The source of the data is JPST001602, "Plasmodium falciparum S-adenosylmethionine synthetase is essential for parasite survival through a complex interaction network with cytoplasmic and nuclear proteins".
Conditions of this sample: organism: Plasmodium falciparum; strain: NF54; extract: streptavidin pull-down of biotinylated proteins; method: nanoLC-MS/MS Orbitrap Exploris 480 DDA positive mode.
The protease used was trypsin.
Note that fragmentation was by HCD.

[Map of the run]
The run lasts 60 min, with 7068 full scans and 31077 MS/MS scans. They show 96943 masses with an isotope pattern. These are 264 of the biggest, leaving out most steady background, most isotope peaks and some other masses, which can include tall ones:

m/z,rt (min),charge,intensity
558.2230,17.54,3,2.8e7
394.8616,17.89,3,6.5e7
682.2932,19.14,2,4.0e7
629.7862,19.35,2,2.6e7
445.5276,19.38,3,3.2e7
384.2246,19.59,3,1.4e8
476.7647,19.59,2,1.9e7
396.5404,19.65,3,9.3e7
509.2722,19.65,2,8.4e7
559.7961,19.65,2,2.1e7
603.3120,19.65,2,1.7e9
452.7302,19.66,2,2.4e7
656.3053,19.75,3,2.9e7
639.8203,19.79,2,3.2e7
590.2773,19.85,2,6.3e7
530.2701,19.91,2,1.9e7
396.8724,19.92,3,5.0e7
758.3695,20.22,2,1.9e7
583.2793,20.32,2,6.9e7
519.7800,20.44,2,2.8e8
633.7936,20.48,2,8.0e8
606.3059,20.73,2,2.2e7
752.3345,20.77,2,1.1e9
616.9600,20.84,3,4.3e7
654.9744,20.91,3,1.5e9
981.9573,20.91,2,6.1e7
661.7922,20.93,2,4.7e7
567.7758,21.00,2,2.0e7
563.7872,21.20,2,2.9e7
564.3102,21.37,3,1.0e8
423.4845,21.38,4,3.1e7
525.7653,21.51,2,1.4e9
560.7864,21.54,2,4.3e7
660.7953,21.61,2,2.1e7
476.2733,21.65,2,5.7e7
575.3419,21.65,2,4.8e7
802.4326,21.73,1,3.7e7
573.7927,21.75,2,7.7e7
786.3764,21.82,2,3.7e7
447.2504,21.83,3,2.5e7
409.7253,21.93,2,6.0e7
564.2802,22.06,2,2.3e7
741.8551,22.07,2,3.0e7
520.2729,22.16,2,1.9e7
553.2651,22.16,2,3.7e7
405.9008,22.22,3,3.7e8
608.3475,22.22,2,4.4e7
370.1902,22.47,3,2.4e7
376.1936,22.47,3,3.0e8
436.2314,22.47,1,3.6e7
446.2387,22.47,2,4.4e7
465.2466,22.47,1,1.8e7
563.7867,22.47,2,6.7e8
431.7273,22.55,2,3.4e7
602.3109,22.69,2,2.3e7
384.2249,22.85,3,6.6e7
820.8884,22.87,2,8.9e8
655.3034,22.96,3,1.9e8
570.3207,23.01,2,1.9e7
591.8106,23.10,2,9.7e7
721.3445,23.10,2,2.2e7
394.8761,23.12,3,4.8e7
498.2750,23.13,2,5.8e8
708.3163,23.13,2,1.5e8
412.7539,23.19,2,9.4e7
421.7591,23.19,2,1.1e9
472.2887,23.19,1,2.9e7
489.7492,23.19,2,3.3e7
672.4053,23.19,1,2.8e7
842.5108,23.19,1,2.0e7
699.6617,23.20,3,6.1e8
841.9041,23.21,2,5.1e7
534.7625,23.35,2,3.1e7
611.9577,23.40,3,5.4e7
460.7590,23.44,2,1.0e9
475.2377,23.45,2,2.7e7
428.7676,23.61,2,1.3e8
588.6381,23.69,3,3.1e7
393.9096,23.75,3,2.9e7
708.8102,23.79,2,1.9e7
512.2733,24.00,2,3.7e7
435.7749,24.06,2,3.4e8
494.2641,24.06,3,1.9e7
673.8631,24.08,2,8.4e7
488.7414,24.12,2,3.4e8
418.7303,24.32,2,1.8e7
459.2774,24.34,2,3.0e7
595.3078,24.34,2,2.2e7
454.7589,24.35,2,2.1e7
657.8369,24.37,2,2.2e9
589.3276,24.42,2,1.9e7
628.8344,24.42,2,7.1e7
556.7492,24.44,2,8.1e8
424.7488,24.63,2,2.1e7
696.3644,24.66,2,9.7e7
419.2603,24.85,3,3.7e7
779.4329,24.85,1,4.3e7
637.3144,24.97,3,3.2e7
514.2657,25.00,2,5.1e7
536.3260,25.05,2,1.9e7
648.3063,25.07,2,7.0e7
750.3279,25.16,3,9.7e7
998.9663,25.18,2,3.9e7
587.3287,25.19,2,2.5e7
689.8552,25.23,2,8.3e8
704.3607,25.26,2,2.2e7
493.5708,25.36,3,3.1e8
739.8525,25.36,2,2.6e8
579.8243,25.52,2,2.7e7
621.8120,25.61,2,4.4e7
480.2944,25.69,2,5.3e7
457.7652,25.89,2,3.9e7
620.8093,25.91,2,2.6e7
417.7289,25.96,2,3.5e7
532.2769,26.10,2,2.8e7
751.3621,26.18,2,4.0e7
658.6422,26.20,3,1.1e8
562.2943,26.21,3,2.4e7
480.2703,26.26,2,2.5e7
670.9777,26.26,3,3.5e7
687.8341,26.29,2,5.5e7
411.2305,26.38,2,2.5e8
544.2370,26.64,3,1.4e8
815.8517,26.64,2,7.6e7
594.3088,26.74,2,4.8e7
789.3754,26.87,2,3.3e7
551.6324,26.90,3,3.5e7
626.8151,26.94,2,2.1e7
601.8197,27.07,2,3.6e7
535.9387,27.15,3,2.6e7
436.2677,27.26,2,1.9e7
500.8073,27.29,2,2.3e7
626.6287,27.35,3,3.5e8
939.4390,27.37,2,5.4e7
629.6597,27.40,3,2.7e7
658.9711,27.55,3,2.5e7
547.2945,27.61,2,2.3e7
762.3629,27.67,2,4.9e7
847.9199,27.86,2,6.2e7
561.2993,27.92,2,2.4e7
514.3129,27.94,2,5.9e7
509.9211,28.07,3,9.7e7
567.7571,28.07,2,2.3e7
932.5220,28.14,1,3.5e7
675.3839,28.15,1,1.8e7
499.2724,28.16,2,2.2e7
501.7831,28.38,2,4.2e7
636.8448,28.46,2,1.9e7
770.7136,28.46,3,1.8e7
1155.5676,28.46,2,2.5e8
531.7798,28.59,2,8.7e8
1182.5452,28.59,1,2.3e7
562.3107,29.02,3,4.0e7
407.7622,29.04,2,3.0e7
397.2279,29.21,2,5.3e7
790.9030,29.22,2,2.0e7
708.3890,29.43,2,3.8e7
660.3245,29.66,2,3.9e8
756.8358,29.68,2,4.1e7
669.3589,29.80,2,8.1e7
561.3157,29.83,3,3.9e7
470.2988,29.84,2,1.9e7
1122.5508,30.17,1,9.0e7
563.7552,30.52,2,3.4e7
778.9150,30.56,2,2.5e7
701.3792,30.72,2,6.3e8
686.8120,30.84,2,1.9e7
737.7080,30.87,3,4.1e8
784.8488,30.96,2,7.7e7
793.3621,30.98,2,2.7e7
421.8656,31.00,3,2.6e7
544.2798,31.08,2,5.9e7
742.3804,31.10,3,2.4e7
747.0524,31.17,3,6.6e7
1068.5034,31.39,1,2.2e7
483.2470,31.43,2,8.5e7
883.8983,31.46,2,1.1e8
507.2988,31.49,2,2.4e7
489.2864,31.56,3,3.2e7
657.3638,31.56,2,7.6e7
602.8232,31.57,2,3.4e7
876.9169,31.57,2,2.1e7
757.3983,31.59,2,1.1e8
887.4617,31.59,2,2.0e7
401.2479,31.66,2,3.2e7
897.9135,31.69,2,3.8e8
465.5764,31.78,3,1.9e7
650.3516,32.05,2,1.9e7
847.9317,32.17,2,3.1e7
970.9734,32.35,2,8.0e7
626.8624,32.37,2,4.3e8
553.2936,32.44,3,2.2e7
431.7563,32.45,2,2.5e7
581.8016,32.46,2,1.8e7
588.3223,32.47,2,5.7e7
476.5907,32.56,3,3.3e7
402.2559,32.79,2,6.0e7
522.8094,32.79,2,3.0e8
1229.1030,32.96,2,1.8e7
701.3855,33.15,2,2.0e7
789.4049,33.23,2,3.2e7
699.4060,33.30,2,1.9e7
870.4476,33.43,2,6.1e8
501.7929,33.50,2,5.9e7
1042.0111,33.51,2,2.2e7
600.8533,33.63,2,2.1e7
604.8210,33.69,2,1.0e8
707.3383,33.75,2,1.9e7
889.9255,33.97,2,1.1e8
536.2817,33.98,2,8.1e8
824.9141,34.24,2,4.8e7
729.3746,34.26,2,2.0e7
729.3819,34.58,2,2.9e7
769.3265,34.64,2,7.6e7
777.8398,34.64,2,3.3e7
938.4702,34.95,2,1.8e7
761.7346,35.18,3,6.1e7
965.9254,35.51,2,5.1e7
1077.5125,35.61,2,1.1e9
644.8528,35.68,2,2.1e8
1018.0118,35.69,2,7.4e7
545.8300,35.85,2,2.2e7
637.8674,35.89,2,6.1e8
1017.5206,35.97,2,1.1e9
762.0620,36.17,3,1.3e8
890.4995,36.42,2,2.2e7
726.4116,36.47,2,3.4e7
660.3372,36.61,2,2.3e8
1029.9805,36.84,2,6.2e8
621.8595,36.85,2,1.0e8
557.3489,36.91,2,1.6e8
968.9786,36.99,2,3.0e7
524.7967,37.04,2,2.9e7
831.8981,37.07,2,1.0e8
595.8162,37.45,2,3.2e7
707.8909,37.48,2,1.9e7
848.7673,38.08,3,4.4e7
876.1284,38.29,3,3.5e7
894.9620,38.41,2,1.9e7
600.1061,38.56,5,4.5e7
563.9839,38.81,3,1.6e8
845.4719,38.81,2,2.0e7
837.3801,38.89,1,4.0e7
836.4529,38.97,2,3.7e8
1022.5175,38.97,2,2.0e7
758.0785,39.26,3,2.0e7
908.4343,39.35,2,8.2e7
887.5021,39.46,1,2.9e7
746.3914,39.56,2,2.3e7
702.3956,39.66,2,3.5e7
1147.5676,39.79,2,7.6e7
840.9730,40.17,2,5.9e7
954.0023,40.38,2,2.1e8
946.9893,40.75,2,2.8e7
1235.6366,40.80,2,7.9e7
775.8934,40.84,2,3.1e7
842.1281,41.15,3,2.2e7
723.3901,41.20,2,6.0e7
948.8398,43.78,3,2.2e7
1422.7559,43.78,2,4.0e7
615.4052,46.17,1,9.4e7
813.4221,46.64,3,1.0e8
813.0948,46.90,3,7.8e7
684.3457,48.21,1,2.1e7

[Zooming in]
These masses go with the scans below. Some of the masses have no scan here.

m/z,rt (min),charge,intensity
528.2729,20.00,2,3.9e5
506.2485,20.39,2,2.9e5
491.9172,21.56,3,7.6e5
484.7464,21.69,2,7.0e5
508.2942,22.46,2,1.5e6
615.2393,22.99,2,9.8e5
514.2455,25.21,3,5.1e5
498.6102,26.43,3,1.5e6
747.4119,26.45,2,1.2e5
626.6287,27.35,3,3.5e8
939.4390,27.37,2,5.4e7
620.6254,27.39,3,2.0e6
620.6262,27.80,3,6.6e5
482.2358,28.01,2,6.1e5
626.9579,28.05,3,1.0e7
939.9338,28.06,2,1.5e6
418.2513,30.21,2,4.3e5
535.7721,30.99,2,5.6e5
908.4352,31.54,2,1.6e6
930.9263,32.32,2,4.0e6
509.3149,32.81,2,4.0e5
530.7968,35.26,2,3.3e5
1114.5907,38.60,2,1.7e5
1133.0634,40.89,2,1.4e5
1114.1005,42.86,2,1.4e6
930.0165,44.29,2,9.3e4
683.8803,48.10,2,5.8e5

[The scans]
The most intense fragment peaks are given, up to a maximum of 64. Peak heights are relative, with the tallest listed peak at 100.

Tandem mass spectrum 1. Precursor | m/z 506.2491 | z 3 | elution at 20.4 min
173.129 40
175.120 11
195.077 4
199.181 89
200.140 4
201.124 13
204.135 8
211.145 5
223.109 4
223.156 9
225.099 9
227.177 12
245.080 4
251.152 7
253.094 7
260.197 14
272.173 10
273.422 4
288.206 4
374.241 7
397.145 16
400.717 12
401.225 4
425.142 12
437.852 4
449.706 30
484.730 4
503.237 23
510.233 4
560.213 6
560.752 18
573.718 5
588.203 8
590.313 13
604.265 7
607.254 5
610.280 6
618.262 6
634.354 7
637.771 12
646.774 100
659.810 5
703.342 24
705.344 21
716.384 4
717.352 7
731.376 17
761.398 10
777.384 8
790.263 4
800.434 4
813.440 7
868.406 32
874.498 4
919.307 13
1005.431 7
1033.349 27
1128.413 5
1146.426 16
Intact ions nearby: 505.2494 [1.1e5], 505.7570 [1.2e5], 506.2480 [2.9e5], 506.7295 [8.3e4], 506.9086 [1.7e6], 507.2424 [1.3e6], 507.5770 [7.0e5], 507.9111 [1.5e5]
Possible sequences: not identified

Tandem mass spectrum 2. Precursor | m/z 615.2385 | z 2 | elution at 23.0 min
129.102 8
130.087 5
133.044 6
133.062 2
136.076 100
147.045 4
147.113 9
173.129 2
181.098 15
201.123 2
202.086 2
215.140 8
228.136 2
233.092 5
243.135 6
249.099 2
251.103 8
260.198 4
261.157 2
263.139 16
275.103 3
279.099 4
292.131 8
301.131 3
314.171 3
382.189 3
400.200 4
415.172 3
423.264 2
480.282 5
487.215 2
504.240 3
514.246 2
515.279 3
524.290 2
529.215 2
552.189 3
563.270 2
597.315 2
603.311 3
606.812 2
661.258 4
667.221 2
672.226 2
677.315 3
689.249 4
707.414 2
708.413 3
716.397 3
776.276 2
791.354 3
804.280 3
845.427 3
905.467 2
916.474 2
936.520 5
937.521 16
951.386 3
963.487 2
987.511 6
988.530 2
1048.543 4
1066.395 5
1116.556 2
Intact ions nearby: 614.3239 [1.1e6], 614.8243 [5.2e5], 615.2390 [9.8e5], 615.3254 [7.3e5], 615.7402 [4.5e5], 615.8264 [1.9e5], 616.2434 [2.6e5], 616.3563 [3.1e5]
Possible sequences:
1. YDC[Carbamidomethyl]NNYHPF (95%)
Fragment ions:
y2 263.139
y3 400.200
y4 563.270
y5 677.315
y6 791.354
y7 951.386
y8 1066.395
b2 279.099
b5 667.221
y3-H2O 382.189
a2 251.103
internal YH 301.131
internal C[Carbamidomethyl]NNY 552.189
Imm-C(cam) 133.044
Imm-Y 136.076

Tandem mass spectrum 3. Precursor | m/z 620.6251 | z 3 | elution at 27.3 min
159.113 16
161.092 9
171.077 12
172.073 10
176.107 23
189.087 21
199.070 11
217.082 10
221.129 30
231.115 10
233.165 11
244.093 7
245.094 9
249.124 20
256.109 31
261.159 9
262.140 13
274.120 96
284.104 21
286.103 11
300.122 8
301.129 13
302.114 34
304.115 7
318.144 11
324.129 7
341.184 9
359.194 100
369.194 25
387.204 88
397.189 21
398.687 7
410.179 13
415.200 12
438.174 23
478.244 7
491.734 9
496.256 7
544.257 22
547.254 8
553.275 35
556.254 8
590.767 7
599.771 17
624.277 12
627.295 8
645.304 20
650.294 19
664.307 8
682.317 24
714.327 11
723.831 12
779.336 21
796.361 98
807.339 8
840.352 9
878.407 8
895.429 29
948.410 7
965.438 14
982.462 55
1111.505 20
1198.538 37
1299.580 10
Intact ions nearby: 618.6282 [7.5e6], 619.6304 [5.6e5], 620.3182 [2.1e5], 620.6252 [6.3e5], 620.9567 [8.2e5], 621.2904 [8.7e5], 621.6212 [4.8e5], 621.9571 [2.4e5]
Possible sequences: no peptide assigned

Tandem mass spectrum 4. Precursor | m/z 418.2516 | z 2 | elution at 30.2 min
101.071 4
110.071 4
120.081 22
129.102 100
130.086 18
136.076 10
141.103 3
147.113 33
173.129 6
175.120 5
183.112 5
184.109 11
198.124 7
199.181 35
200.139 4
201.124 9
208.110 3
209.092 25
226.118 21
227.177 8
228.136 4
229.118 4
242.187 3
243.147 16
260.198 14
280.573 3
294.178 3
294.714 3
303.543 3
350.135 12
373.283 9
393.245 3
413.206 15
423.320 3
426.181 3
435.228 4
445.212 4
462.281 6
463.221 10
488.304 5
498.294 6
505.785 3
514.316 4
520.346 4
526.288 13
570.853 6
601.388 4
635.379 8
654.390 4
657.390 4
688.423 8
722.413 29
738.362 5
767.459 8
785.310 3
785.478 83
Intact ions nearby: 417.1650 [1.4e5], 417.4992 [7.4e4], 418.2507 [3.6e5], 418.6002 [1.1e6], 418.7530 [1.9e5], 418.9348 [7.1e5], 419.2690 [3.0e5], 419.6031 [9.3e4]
Possible sequences:
1. ISDFLLK (95%)
Fragment ions:
y1 147.113
y2 260.198
y3 373.283
y4 520.346
y5 635.379
y6 722.413
b2 201.124
b4 463.221
y1-H2O 129.102
y1-NH3 130.086
y2-H2O 242.187
b2-H2O 183.112
b4-H2O 445.212
a2 173.129
a4 435.228
internal SDF 350.135
Imm-F 120.081

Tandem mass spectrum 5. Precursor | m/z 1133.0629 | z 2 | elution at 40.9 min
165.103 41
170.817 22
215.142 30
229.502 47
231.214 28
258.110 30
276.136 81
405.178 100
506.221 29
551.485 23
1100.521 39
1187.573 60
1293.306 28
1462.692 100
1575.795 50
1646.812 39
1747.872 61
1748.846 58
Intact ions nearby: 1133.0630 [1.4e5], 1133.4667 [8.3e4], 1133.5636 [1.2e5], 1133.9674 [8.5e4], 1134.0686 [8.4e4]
Possible sequences:
1. FQEITALFQSYQEYEQLK (99%)
Fragment ions:
y8 1100.521
y9 1187.573
y11 1462.692
y12 1575.795
y13 1646.812
y14 1747.872
b2 276.136
b3 405.178
b14 1748.846
internal IT 215.142
internal QE 258.110

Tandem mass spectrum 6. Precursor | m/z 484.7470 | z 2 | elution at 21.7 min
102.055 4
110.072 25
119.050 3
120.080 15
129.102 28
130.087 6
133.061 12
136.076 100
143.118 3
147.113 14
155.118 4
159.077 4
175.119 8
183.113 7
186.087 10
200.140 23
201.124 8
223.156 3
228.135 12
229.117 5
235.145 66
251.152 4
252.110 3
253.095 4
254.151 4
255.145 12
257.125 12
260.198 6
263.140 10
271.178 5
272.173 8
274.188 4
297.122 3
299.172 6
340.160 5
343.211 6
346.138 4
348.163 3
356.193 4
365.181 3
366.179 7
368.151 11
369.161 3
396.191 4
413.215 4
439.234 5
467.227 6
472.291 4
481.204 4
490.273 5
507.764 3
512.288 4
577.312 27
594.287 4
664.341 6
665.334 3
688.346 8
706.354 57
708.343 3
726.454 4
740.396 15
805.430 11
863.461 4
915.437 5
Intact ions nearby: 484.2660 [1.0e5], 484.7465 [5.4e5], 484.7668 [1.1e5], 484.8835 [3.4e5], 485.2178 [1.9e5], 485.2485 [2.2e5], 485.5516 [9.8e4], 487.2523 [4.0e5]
Possible sequences:
1. YVESFAPR (99%)
Fragment ions:
y1 175.119
y2 272.173
y3 343.211
y5 577.312
y6 706.354
y7 805.430
b2 263.140
y2-NH3 255.145
y6-H2O 688.346
a2 235.145
internal VE-CO 201.124
internal VE 229.117
Imm-E 102.055
Imm-F 120.080
Imm-Y 136.076

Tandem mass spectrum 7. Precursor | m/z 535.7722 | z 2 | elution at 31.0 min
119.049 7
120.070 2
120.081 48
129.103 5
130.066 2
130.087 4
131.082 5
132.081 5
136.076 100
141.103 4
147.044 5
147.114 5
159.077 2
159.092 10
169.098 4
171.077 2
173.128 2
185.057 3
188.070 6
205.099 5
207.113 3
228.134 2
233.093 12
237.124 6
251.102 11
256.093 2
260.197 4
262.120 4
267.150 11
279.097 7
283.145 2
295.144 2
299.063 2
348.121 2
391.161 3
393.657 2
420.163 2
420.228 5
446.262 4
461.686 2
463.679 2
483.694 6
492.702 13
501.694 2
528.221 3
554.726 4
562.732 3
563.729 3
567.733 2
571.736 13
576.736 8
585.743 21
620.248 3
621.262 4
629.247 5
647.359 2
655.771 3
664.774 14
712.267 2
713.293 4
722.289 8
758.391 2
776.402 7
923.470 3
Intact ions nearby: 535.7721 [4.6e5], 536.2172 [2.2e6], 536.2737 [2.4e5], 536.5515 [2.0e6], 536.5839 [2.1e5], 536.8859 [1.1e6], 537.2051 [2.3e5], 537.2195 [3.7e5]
Possible sequences:
1. FFENIC[Carbamidomethyl]LK (99%)
Fragment ions:
y1 147.114
y2 260.197
y3 420.228
y5 647.359
y6 776.402
y7 923.470
b2 295.144
y1-H2O 129.103
y1-NH3 130.087
y6-H2O 758.391
a2 267.150
internal FEN 391.161
Imm-F 120.081

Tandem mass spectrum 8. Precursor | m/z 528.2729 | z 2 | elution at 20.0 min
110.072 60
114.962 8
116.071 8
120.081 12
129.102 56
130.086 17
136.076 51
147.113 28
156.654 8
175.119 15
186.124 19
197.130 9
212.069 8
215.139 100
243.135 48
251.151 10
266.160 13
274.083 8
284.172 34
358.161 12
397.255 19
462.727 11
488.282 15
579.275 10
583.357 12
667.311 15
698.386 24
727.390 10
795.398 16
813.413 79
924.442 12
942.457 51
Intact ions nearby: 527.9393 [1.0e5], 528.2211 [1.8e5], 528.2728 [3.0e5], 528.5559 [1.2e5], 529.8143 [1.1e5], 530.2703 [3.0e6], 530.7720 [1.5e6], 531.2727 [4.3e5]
Possible sequences:
1. LEDDSVLHK (99%)
Fragment ions:
y1 147.113
y2 284.172
y3 397.255
y5 583.357
y6 698.386
y7 813.413
y8 942.457
b2 243.135
b3 358.161
y1-H2O 129.102
y1-NH3 130.086
y2-H2O 266.160
y7-H2O 795.398
y8-H2O 924.442
y8-H2O++ 462.727
a2 215.139
internal LH 251.151
Imm-H 110.072

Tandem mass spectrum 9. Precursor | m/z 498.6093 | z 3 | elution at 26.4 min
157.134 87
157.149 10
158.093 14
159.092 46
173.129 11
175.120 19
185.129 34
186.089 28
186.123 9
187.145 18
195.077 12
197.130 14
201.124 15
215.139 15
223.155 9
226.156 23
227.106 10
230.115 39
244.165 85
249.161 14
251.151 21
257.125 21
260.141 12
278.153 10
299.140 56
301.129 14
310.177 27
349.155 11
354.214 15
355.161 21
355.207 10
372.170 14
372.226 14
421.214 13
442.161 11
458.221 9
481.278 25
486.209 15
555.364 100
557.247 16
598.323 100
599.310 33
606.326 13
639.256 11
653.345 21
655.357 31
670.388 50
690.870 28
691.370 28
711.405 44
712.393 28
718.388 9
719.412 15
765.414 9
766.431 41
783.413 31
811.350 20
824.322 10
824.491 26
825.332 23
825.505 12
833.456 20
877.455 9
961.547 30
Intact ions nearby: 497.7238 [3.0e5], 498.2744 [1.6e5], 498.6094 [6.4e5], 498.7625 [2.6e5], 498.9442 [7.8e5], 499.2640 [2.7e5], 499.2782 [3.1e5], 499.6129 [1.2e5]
Possible sequences:
1. LANAYHLLPEQPK (99%)
Fragment ions:
y2 244.165
y3 372.226
y5 598.323
y6 711.405
y7 824.491
y8 961.547
y8++ 481.278
y11++ 655.357
y12++ 690.870
b2 185.129
b7 783.413
y2-H2O 226.156
y3-H2O 354.214
b7-H2O 765.414
a2 157.134
internal ANA 257.125
internal PEQ 355.161
internal AYH 372.170
internal NAYH 486.209
y12++ isotope 691.370

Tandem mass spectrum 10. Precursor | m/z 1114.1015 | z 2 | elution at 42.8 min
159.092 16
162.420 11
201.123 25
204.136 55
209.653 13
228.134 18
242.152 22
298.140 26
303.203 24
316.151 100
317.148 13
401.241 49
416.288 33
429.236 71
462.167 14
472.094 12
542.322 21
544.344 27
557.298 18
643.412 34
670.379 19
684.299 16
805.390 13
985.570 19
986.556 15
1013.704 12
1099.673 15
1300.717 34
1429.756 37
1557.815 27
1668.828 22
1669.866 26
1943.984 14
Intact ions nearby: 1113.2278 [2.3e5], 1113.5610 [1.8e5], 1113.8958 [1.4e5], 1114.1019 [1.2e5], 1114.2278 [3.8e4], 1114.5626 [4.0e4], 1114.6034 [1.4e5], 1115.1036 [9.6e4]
Possible sequences:
1. ISDILQQESDLNDIVQLVGK (99%)
Fragment ions:
y2 204.136
y3 303.203
y4 416.288
y5 544.344
y6 643.412
y9 985.570
y12 1300.717
y13 1429.756
y14 1557.815
b2 201.123
b3 316.151
b4 429.236
b5 542.322
b6 670.379
b3-H2O 298.140
a4 401.241
internal LN 228.134
internal LQ 242.152

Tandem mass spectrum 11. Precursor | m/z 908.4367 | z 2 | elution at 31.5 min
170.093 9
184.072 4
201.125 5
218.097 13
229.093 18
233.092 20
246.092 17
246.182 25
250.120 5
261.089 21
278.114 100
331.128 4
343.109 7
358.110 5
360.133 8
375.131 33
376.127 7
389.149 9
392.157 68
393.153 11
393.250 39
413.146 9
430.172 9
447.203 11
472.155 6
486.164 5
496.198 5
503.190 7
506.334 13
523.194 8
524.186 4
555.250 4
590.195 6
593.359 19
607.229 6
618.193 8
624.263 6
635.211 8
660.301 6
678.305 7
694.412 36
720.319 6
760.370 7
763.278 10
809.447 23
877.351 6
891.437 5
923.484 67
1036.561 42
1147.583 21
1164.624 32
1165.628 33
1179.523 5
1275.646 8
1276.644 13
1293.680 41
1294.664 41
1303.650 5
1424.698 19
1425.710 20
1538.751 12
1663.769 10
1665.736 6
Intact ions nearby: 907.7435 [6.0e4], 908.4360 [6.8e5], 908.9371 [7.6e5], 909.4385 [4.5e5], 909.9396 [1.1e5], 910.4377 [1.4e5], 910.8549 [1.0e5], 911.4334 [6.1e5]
Possible sequences:
1. YNNMEQINDTSLFVK (99%)
Fragment ions:
y2 246.182
y3 393.250
y4 506.334
y5 593.359
y6 694.412
y7 809.447
y8 923.484
y9 1036.561
y10 1164.624
y11 1293.680
y12 1424.698
y13 1538.751
b2 278.114
b3 392.157
b4 523.194
y11-H2O 1275.646
y11-NH3 1276.644
b2-NH3 261.089
b3-NH3 375.131
b5-NH3 635.211
b6-NH3 763.278
a2 250.120
internal SL 201.125
internal NM-CO 218.097
internal NN 229.093
internal NM 246.092
internal NDT 331.128
internal NNM 360.133
internal MEQ 389.149
internal NMEQ 503.190
y10 isotope 1165.628
y12 isotope 1425.710

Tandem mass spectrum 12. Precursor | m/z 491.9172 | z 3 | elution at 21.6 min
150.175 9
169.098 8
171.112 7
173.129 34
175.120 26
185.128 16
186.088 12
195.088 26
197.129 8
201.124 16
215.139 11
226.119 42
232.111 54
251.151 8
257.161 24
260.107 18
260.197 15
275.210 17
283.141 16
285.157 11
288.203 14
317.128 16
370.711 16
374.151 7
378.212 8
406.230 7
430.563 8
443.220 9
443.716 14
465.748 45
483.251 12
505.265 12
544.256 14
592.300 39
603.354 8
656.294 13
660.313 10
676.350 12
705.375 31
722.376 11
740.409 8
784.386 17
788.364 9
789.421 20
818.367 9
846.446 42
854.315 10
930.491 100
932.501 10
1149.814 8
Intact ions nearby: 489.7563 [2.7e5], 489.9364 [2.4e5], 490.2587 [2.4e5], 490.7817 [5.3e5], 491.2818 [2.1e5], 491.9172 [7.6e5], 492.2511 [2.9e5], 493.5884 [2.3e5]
Possible sequences:
1. AGGVC[Carbamidomethyl]VPQISDDKK (99%)
Fragment ions:
y2 275.210
y4 505.265
y5 592.300
y6 705.375
y8 930.491
y8++ 465.748
b3 186.088
b4 285.157
b6 544.256
a4 257.161
internal GVC[Carbamidomethyl] 317.128
internal GGVC[Carbamidomethyl] 374.151
internal PQISDD 656.294

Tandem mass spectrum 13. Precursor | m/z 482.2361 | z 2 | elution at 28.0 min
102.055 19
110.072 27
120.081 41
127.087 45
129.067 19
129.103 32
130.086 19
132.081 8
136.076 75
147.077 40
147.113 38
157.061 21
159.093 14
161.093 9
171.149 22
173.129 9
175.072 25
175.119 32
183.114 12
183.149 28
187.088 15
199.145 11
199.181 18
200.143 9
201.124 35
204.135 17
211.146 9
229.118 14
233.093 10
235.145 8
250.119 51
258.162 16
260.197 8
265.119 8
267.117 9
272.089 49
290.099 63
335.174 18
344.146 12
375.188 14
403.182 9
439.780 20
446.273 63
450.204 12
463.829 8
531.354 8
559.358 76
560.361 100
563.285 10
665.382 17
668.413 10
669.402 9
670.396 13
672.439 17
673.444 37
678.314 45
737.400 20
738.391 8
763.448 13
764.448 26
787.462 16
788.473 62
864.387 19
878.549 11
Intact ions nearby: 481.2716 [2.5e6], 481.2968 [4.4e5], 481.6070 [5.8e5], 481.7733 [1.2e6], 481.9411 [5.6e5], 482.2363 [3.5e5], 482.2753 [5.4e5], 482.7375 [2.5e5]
Possible sequences:
1. VWDIDMGK (90%)
Fragment ions:
y1 147.113
y2 204.135
y3 335.174
y4 450.204
y5 563.285
y6 678.314
y7 864.387
y1-H2O 129.103
y1-NH3 130.086
a2 258.162
Imm-W 159.093

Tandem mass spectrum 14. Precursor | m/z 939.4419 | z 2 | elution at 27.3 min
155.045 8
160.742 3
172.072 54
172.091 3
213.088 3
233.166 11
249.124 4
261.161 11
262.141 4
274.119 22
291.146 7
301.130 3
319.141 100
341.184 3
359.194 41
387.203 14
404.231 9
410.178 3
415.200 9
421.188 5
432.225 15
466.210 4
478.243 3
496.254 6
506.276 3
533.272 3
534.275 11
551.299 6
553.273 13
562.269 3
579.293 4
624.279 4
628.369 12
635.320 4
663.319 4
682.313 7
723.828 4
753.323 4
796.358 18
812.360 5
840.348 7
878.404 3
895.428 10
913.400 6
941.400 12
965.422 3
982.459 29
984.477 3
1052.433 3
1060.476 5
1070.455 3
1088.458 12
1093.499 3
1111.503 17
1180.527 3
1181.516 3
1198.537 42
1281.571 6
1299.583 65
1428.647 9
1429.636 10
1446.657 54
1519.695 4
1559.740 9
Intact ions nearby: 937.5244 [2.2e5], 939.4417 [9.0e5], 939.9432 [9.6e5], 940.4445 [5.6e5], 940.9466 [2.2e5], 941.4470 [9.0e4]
Possible sequences:
1. GNFLFTSESVNEGHPDK (99%)
Fragment ions:
y2 262.141
y3 359.194
y4 496.254
y5 553.273
y6 682.313
y7 796.358
y8 895.428
y9 982.459
y10 1111.503
y11 1198.537
y12 1299.583
y13 1446.657
y13++ 723.828
y14 1559.740
b2 172.072
b3 319.141
b4 432.225
b5 579.293
b14 1519.695
y3-H2O 341.184
y4-H2O 478.243
y10-H2O 1093.499
y11-H2O 1180.527
y11-NH3 1181.516
y12-H2O 1281.571
y13-H2O 1428.647
y13-NH3 1429.636
b2-NH3 155.045
b3-H2O 301.130
b4-NH3 415.200
b5-NH3 562.269
b6-NH3 663.319
b8-H2O 878.404
a3 291.146
a4 404.231
a5 551.299
internal PD 213.088
internal FL-CO 233.166
internal FT 249.124
internal FL 261.161

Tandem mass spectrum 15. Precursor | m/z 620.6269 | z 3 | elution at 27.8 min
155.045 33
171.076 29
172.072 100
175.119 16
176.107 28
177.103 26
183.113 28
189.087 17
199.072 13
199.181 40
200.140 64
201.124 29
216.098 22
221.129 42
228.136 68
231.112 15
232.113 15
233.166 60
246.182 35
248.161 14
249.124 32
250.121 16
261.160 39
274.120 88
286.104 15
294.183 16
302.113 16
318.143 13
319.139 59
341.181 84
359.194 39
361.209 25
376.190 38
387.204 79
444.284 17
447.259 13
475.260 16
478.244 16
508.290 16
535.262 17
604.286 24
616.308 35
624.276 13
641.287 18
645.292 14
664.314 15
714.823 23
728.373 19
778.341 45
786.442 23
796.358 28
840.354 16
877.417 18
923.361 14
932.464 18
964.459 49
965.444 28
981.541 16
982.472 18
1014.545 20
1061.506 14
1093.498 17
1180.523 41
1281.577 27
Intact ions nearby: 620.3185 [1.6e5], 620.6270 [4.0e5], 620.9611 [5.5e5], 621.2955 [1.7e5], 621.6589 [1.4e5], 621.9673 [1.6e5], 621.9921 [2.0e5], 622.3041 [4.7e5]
Possible sequences: none found

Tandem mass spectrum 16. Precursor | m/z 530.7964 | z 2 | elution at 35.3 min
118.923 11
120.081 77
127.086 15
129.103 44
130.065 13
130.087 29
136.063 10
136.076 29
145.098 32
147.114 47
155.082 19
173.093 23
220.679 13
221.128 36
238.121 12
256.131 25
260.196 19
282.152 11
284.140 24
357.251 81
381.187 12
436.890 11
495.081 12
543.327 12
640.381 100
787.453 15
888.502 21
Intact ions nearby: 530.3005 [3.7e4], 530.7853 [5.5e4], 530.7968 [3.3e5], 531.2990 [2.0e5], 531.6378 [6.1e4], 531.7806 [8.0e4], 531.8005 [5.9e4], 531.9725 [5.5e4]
Possible sequences:
1. ATTFPWPIK (99%)
Fragment ions:
y1 147.114
y2 260.196
y3 357.251
y4 543.327
y5 640.381
y6 787.453
y7 888.502
b2 173.093
y1-H2O 129.103
y1-NH3 130.087
b2-H2O 155.082
b3-H2O 256.131
a2 145.098
internal PW 284.140
Imm-F 120.081

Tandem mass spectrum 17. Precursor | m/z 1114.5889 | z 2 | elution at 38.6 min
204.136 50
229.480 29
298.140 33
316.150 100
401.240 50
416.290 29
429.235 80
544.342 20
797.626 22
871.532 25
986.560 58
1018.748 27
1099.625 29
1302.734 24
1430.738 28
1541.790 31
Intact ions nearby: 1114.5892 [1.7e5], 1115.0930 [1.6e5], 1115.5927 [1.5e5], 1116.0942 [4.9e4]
Compared with scan 10, this peptide measures about 0.97 Da heavier. Shared peaks include scan 10's b3, b4, y2, y4 and y5. Shifted by that mass: that scan's y9 to 986.560, y13 to 1430.738.
Possible sequences:
1. ISDILQQESDLN[Deamidated]DIVQLVGK (90%)
Fragment ions:
y2 204.136
y4 416.290
y5 544.342
y8 871.532
y9 986.560
y10 1099.625
y13 1430.738
b3 316.150
b4 429.235
y14-NH3 1541.790
b3-H2O 298.140
a4 401.240

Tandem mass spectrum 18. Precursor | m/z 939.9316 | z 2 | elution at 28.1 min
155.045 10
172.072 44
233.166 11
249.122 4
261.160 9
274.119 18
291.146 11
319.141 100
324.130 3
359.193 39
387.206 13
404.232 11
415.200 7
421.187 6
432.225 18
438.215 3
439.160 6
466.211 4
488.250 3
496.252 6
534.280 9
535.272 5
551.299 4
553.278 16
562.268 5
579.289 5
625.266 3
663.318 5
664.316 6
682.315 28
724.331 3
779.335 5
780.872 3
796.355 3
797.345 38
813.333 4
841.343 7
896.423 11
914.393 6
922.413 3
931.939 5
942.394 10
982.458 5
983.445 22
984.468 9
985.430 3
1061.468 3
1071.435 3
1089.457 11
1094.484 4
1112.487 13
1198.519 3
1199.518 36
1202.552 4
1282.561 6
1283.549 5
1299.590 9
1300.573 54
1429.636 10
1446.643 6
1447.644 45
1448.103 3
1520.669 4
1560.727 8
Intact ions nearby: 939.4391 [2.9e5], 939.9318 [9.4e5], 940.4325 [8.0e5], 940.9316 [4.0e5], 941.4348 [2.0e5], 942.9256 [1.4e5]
Relative to scan 14, the neutral mass is about 0.98 Da heavier. The peaks in common include scan 14's b2, b3, b4, b5, y3, y4, y5 and y6. Moved by the same mass: scan 14's b14 to 1520.669, y7 to 797.345, y10 to 1112.487, y11 to 1199.518, y12 to 1300.573.
Possible sequences:
1. GNFLFTSESVN[Deamidated]EGHPDK (99%)
Fragment ions:
y3 359.193
y4 496.252
y5 553.278
y6 682.315
y7 797.345
y10 1112.487
y11 1199.518
y12 1300.573
y13 1447.644
y13++ 724.331
y14 1560.727
y14++ 780.872
b2 172.072
b3 319.141
b4 432.225
b5 579.289
b8 896.423
b9 983.445
b14 1520.669
y5-H2O 535.272
y6-H2O 664.316
y7-H2O 779.335
y10-H2O 1094.484
y12-H2O 1282.561
y12-NH3 1283.549
y13-H2O 1429.636
b2-NH3 155.045
b4-NH3 415.200
b5-NH3 562.268
b6-NH3 663.318
a3 291.146
a4 404.232
a5 551.299
internal FL-CO 233.166
internal FT 249.122
internal FL 261.160
internal EGH 324.130
internal EGHP 421.187
internal N[Deamidated]EGH 439.160

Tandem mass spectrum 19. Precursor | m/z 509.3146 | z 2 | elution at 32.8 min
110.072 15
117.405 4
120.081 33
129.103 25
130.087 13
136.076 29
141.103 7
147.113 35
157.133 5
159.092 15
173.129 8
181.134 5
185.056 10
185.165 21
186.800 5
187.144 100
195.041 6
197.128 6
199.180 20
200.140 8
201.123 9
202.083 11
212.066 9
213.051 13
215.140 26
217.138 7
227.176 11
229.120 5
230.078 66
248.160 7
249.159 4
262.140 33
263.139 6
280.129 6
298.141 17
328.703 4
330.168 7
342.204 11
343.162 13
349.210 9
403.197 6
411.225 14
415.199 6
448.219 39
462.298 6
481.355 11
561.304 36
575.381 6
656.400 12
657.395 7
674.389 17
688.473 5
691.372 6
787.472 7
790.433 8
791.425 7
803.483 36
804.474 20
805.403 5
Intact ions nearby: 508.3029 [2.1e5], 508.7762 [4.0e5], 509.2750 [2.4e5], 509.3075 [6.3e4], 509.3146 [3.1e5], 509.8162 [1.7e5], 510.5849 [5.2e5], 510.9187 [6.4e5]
Possible sequences:
1. TLDILLTTK (99%)
Fragment ions:
y1 147.113
y2 248.160
y3 349.210
y4 462.298
y5 575.381
y6 688.473
y7 803.483
b2 215.140
b3 330.168
y1-H2O 129.103
y1-NH3 130.087
b2-H2O 197.128
a2 187.144
internal LDI 342.204

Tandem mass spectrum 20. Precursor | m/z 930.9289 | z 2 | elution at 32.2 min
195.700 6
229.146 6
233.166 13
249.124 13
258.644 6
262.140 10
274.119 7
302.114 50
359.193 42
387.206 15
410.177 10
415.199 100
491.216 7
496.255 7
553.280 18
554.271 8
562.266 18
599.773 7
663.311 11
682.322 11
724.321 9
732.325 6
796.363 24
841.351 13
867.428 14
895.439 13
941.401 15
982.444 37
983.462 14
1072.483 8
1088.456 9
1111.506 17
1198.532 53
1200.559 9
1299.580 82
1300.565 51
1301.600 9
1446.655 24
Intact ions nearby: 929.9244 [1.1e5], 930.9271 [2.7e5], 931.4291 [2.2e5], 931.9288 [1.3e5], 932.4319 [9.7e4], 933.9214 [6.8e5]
Compared with scan 14, this peptide measures about 17.03 Da lighter. Recurring here: that scan's y6, y7, y8, y9, y10, y11, y12 and y13. Shifted by that mass: that scan's b3 to 302.114, b4 to 415.199, b5 to 562.266.
Possible sequences:
1. GN[Ammonia-loss]FLFTSESVNEGHPDK (70%)
2. another sequence or form (30%)
Fragment ions:
y2 262.140
y3 359.193
y4 496.255
y5 553.280
y6 682.322
y7 796.363
y8 895.439
y9 982.444
y10 1111.506
y11 1198.532
y11++ 599.773
y12 1299.580
y13 1446.655
b3 302.114
b4 415.199
b5 562.266
b6 663.311
b7-H2O 732.325
a3 274.119
a4 387.206
internal FT 249.124

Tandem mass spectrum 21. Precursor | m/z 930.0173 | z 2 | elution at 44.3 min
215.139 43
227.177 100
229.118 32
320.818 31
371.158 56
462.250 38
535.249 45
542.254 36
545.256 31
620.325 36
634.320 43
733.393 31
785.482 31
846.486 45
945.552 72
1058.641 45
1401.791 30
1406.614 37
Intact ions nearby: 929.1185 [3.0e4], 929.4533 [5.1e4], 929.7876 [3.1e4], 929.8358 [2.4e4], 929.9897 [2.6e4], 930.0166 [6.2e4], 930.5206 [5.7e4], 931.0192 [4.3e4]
Possible sequences:
1. IDETTLQLVIVVDC[Carbamidomethyl]LK (90%)
Fragment ions:
y4 535.249
y5 634.320
y6 733.393
y7 846.486
y8 945.552
y9 1058.641
b2 229.118
b5-H2O 542.254
internal TL 215.139

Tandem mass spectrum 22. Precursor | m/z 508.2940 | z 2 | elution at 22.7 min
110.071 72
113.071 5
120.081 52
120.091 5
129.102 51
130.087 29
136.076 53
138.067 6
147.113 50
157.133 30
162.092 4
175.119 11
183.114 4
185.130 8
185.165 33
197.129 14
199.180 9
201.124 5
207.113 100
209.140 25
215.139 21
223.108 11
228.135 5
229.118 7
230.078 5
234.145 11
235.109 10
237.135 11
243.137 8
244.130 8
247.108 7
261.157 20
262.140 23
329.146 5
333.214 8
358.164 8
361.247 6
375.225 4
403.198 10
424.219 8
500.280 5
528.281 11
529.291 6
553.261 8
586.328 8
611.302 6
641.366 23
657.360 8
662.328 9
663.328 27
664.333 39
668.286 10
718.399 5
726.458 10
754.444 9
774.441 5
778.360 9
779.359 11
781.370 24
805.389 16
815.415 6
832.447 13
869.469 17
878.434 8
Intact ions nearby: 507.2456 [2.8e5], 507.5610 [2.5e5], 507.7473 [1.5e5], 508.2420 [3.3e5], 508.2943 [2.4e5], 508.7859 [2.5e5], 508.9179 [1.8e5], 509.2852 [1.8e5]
Possible sequences:
1. RLEELLDK (65%)
2. another sequence or form (35%)
Fragment ions:
y1 147.113
y2 262.140
y3 375.225
b4 528.281
b5 641.366
b6 754.444
b7 869.469
y1-H2O 129.102
y1-NH3 130.087
y2-H2O 244.130

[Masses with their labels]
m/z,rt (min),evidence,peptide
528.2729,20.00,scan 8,LEDDSVLHK
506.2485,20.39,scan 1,unknown
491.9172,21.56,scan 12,AGGVC[Carbamidomethyl]VPQISDDKK
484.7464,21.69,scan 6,YVESFAPR
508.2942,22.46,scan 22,RLEELLDK (uncertain)
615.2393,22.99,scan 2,YDC[Carbamidomethyl]NNYHPF
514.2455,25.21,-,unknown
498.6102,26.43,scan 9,LANAYHLLPEQPK
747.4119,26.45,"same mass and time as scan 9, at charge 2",LANAYHLLPEQPK
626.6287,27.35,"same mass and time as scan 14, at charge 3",GNFLFTSESVNEGHPDK
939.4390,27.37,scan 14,GNFLFTSESVNEGHPDK
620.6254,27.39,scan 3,unknown
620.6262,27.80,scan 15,unknown
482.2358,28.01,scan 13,VWDIDMGK
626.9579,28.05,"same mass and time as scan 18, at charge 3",GNFLFTSESVN[Deamidated]EGHPDK
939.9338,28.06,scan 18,GNFLFTSESVN[Deamidated]EGHPDK
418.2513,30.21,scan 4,ISDFLLK
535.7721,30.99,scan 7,FFENIC[Carbamidomethyl]LK
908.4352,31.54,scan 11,YNNMEQINDTSLFVK
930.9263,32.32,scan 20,GN[Ammonia-loss]FLFTSESVNEGHPDK (uncertain)
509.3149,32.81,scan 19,TLDILLTTK
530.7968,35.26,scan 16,ATTFPWPIK
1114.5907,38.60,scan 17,ISDILQQESDLN[Deamidated]DIVQLVGK
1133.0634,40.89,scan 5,FQEITALFQSYQEYEQLK
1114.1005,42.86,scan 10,ISDILQQESDLNDIVQLVGK
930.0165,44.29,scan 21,IDETTLQLVIVVDC[Carbamidomethyl]LK
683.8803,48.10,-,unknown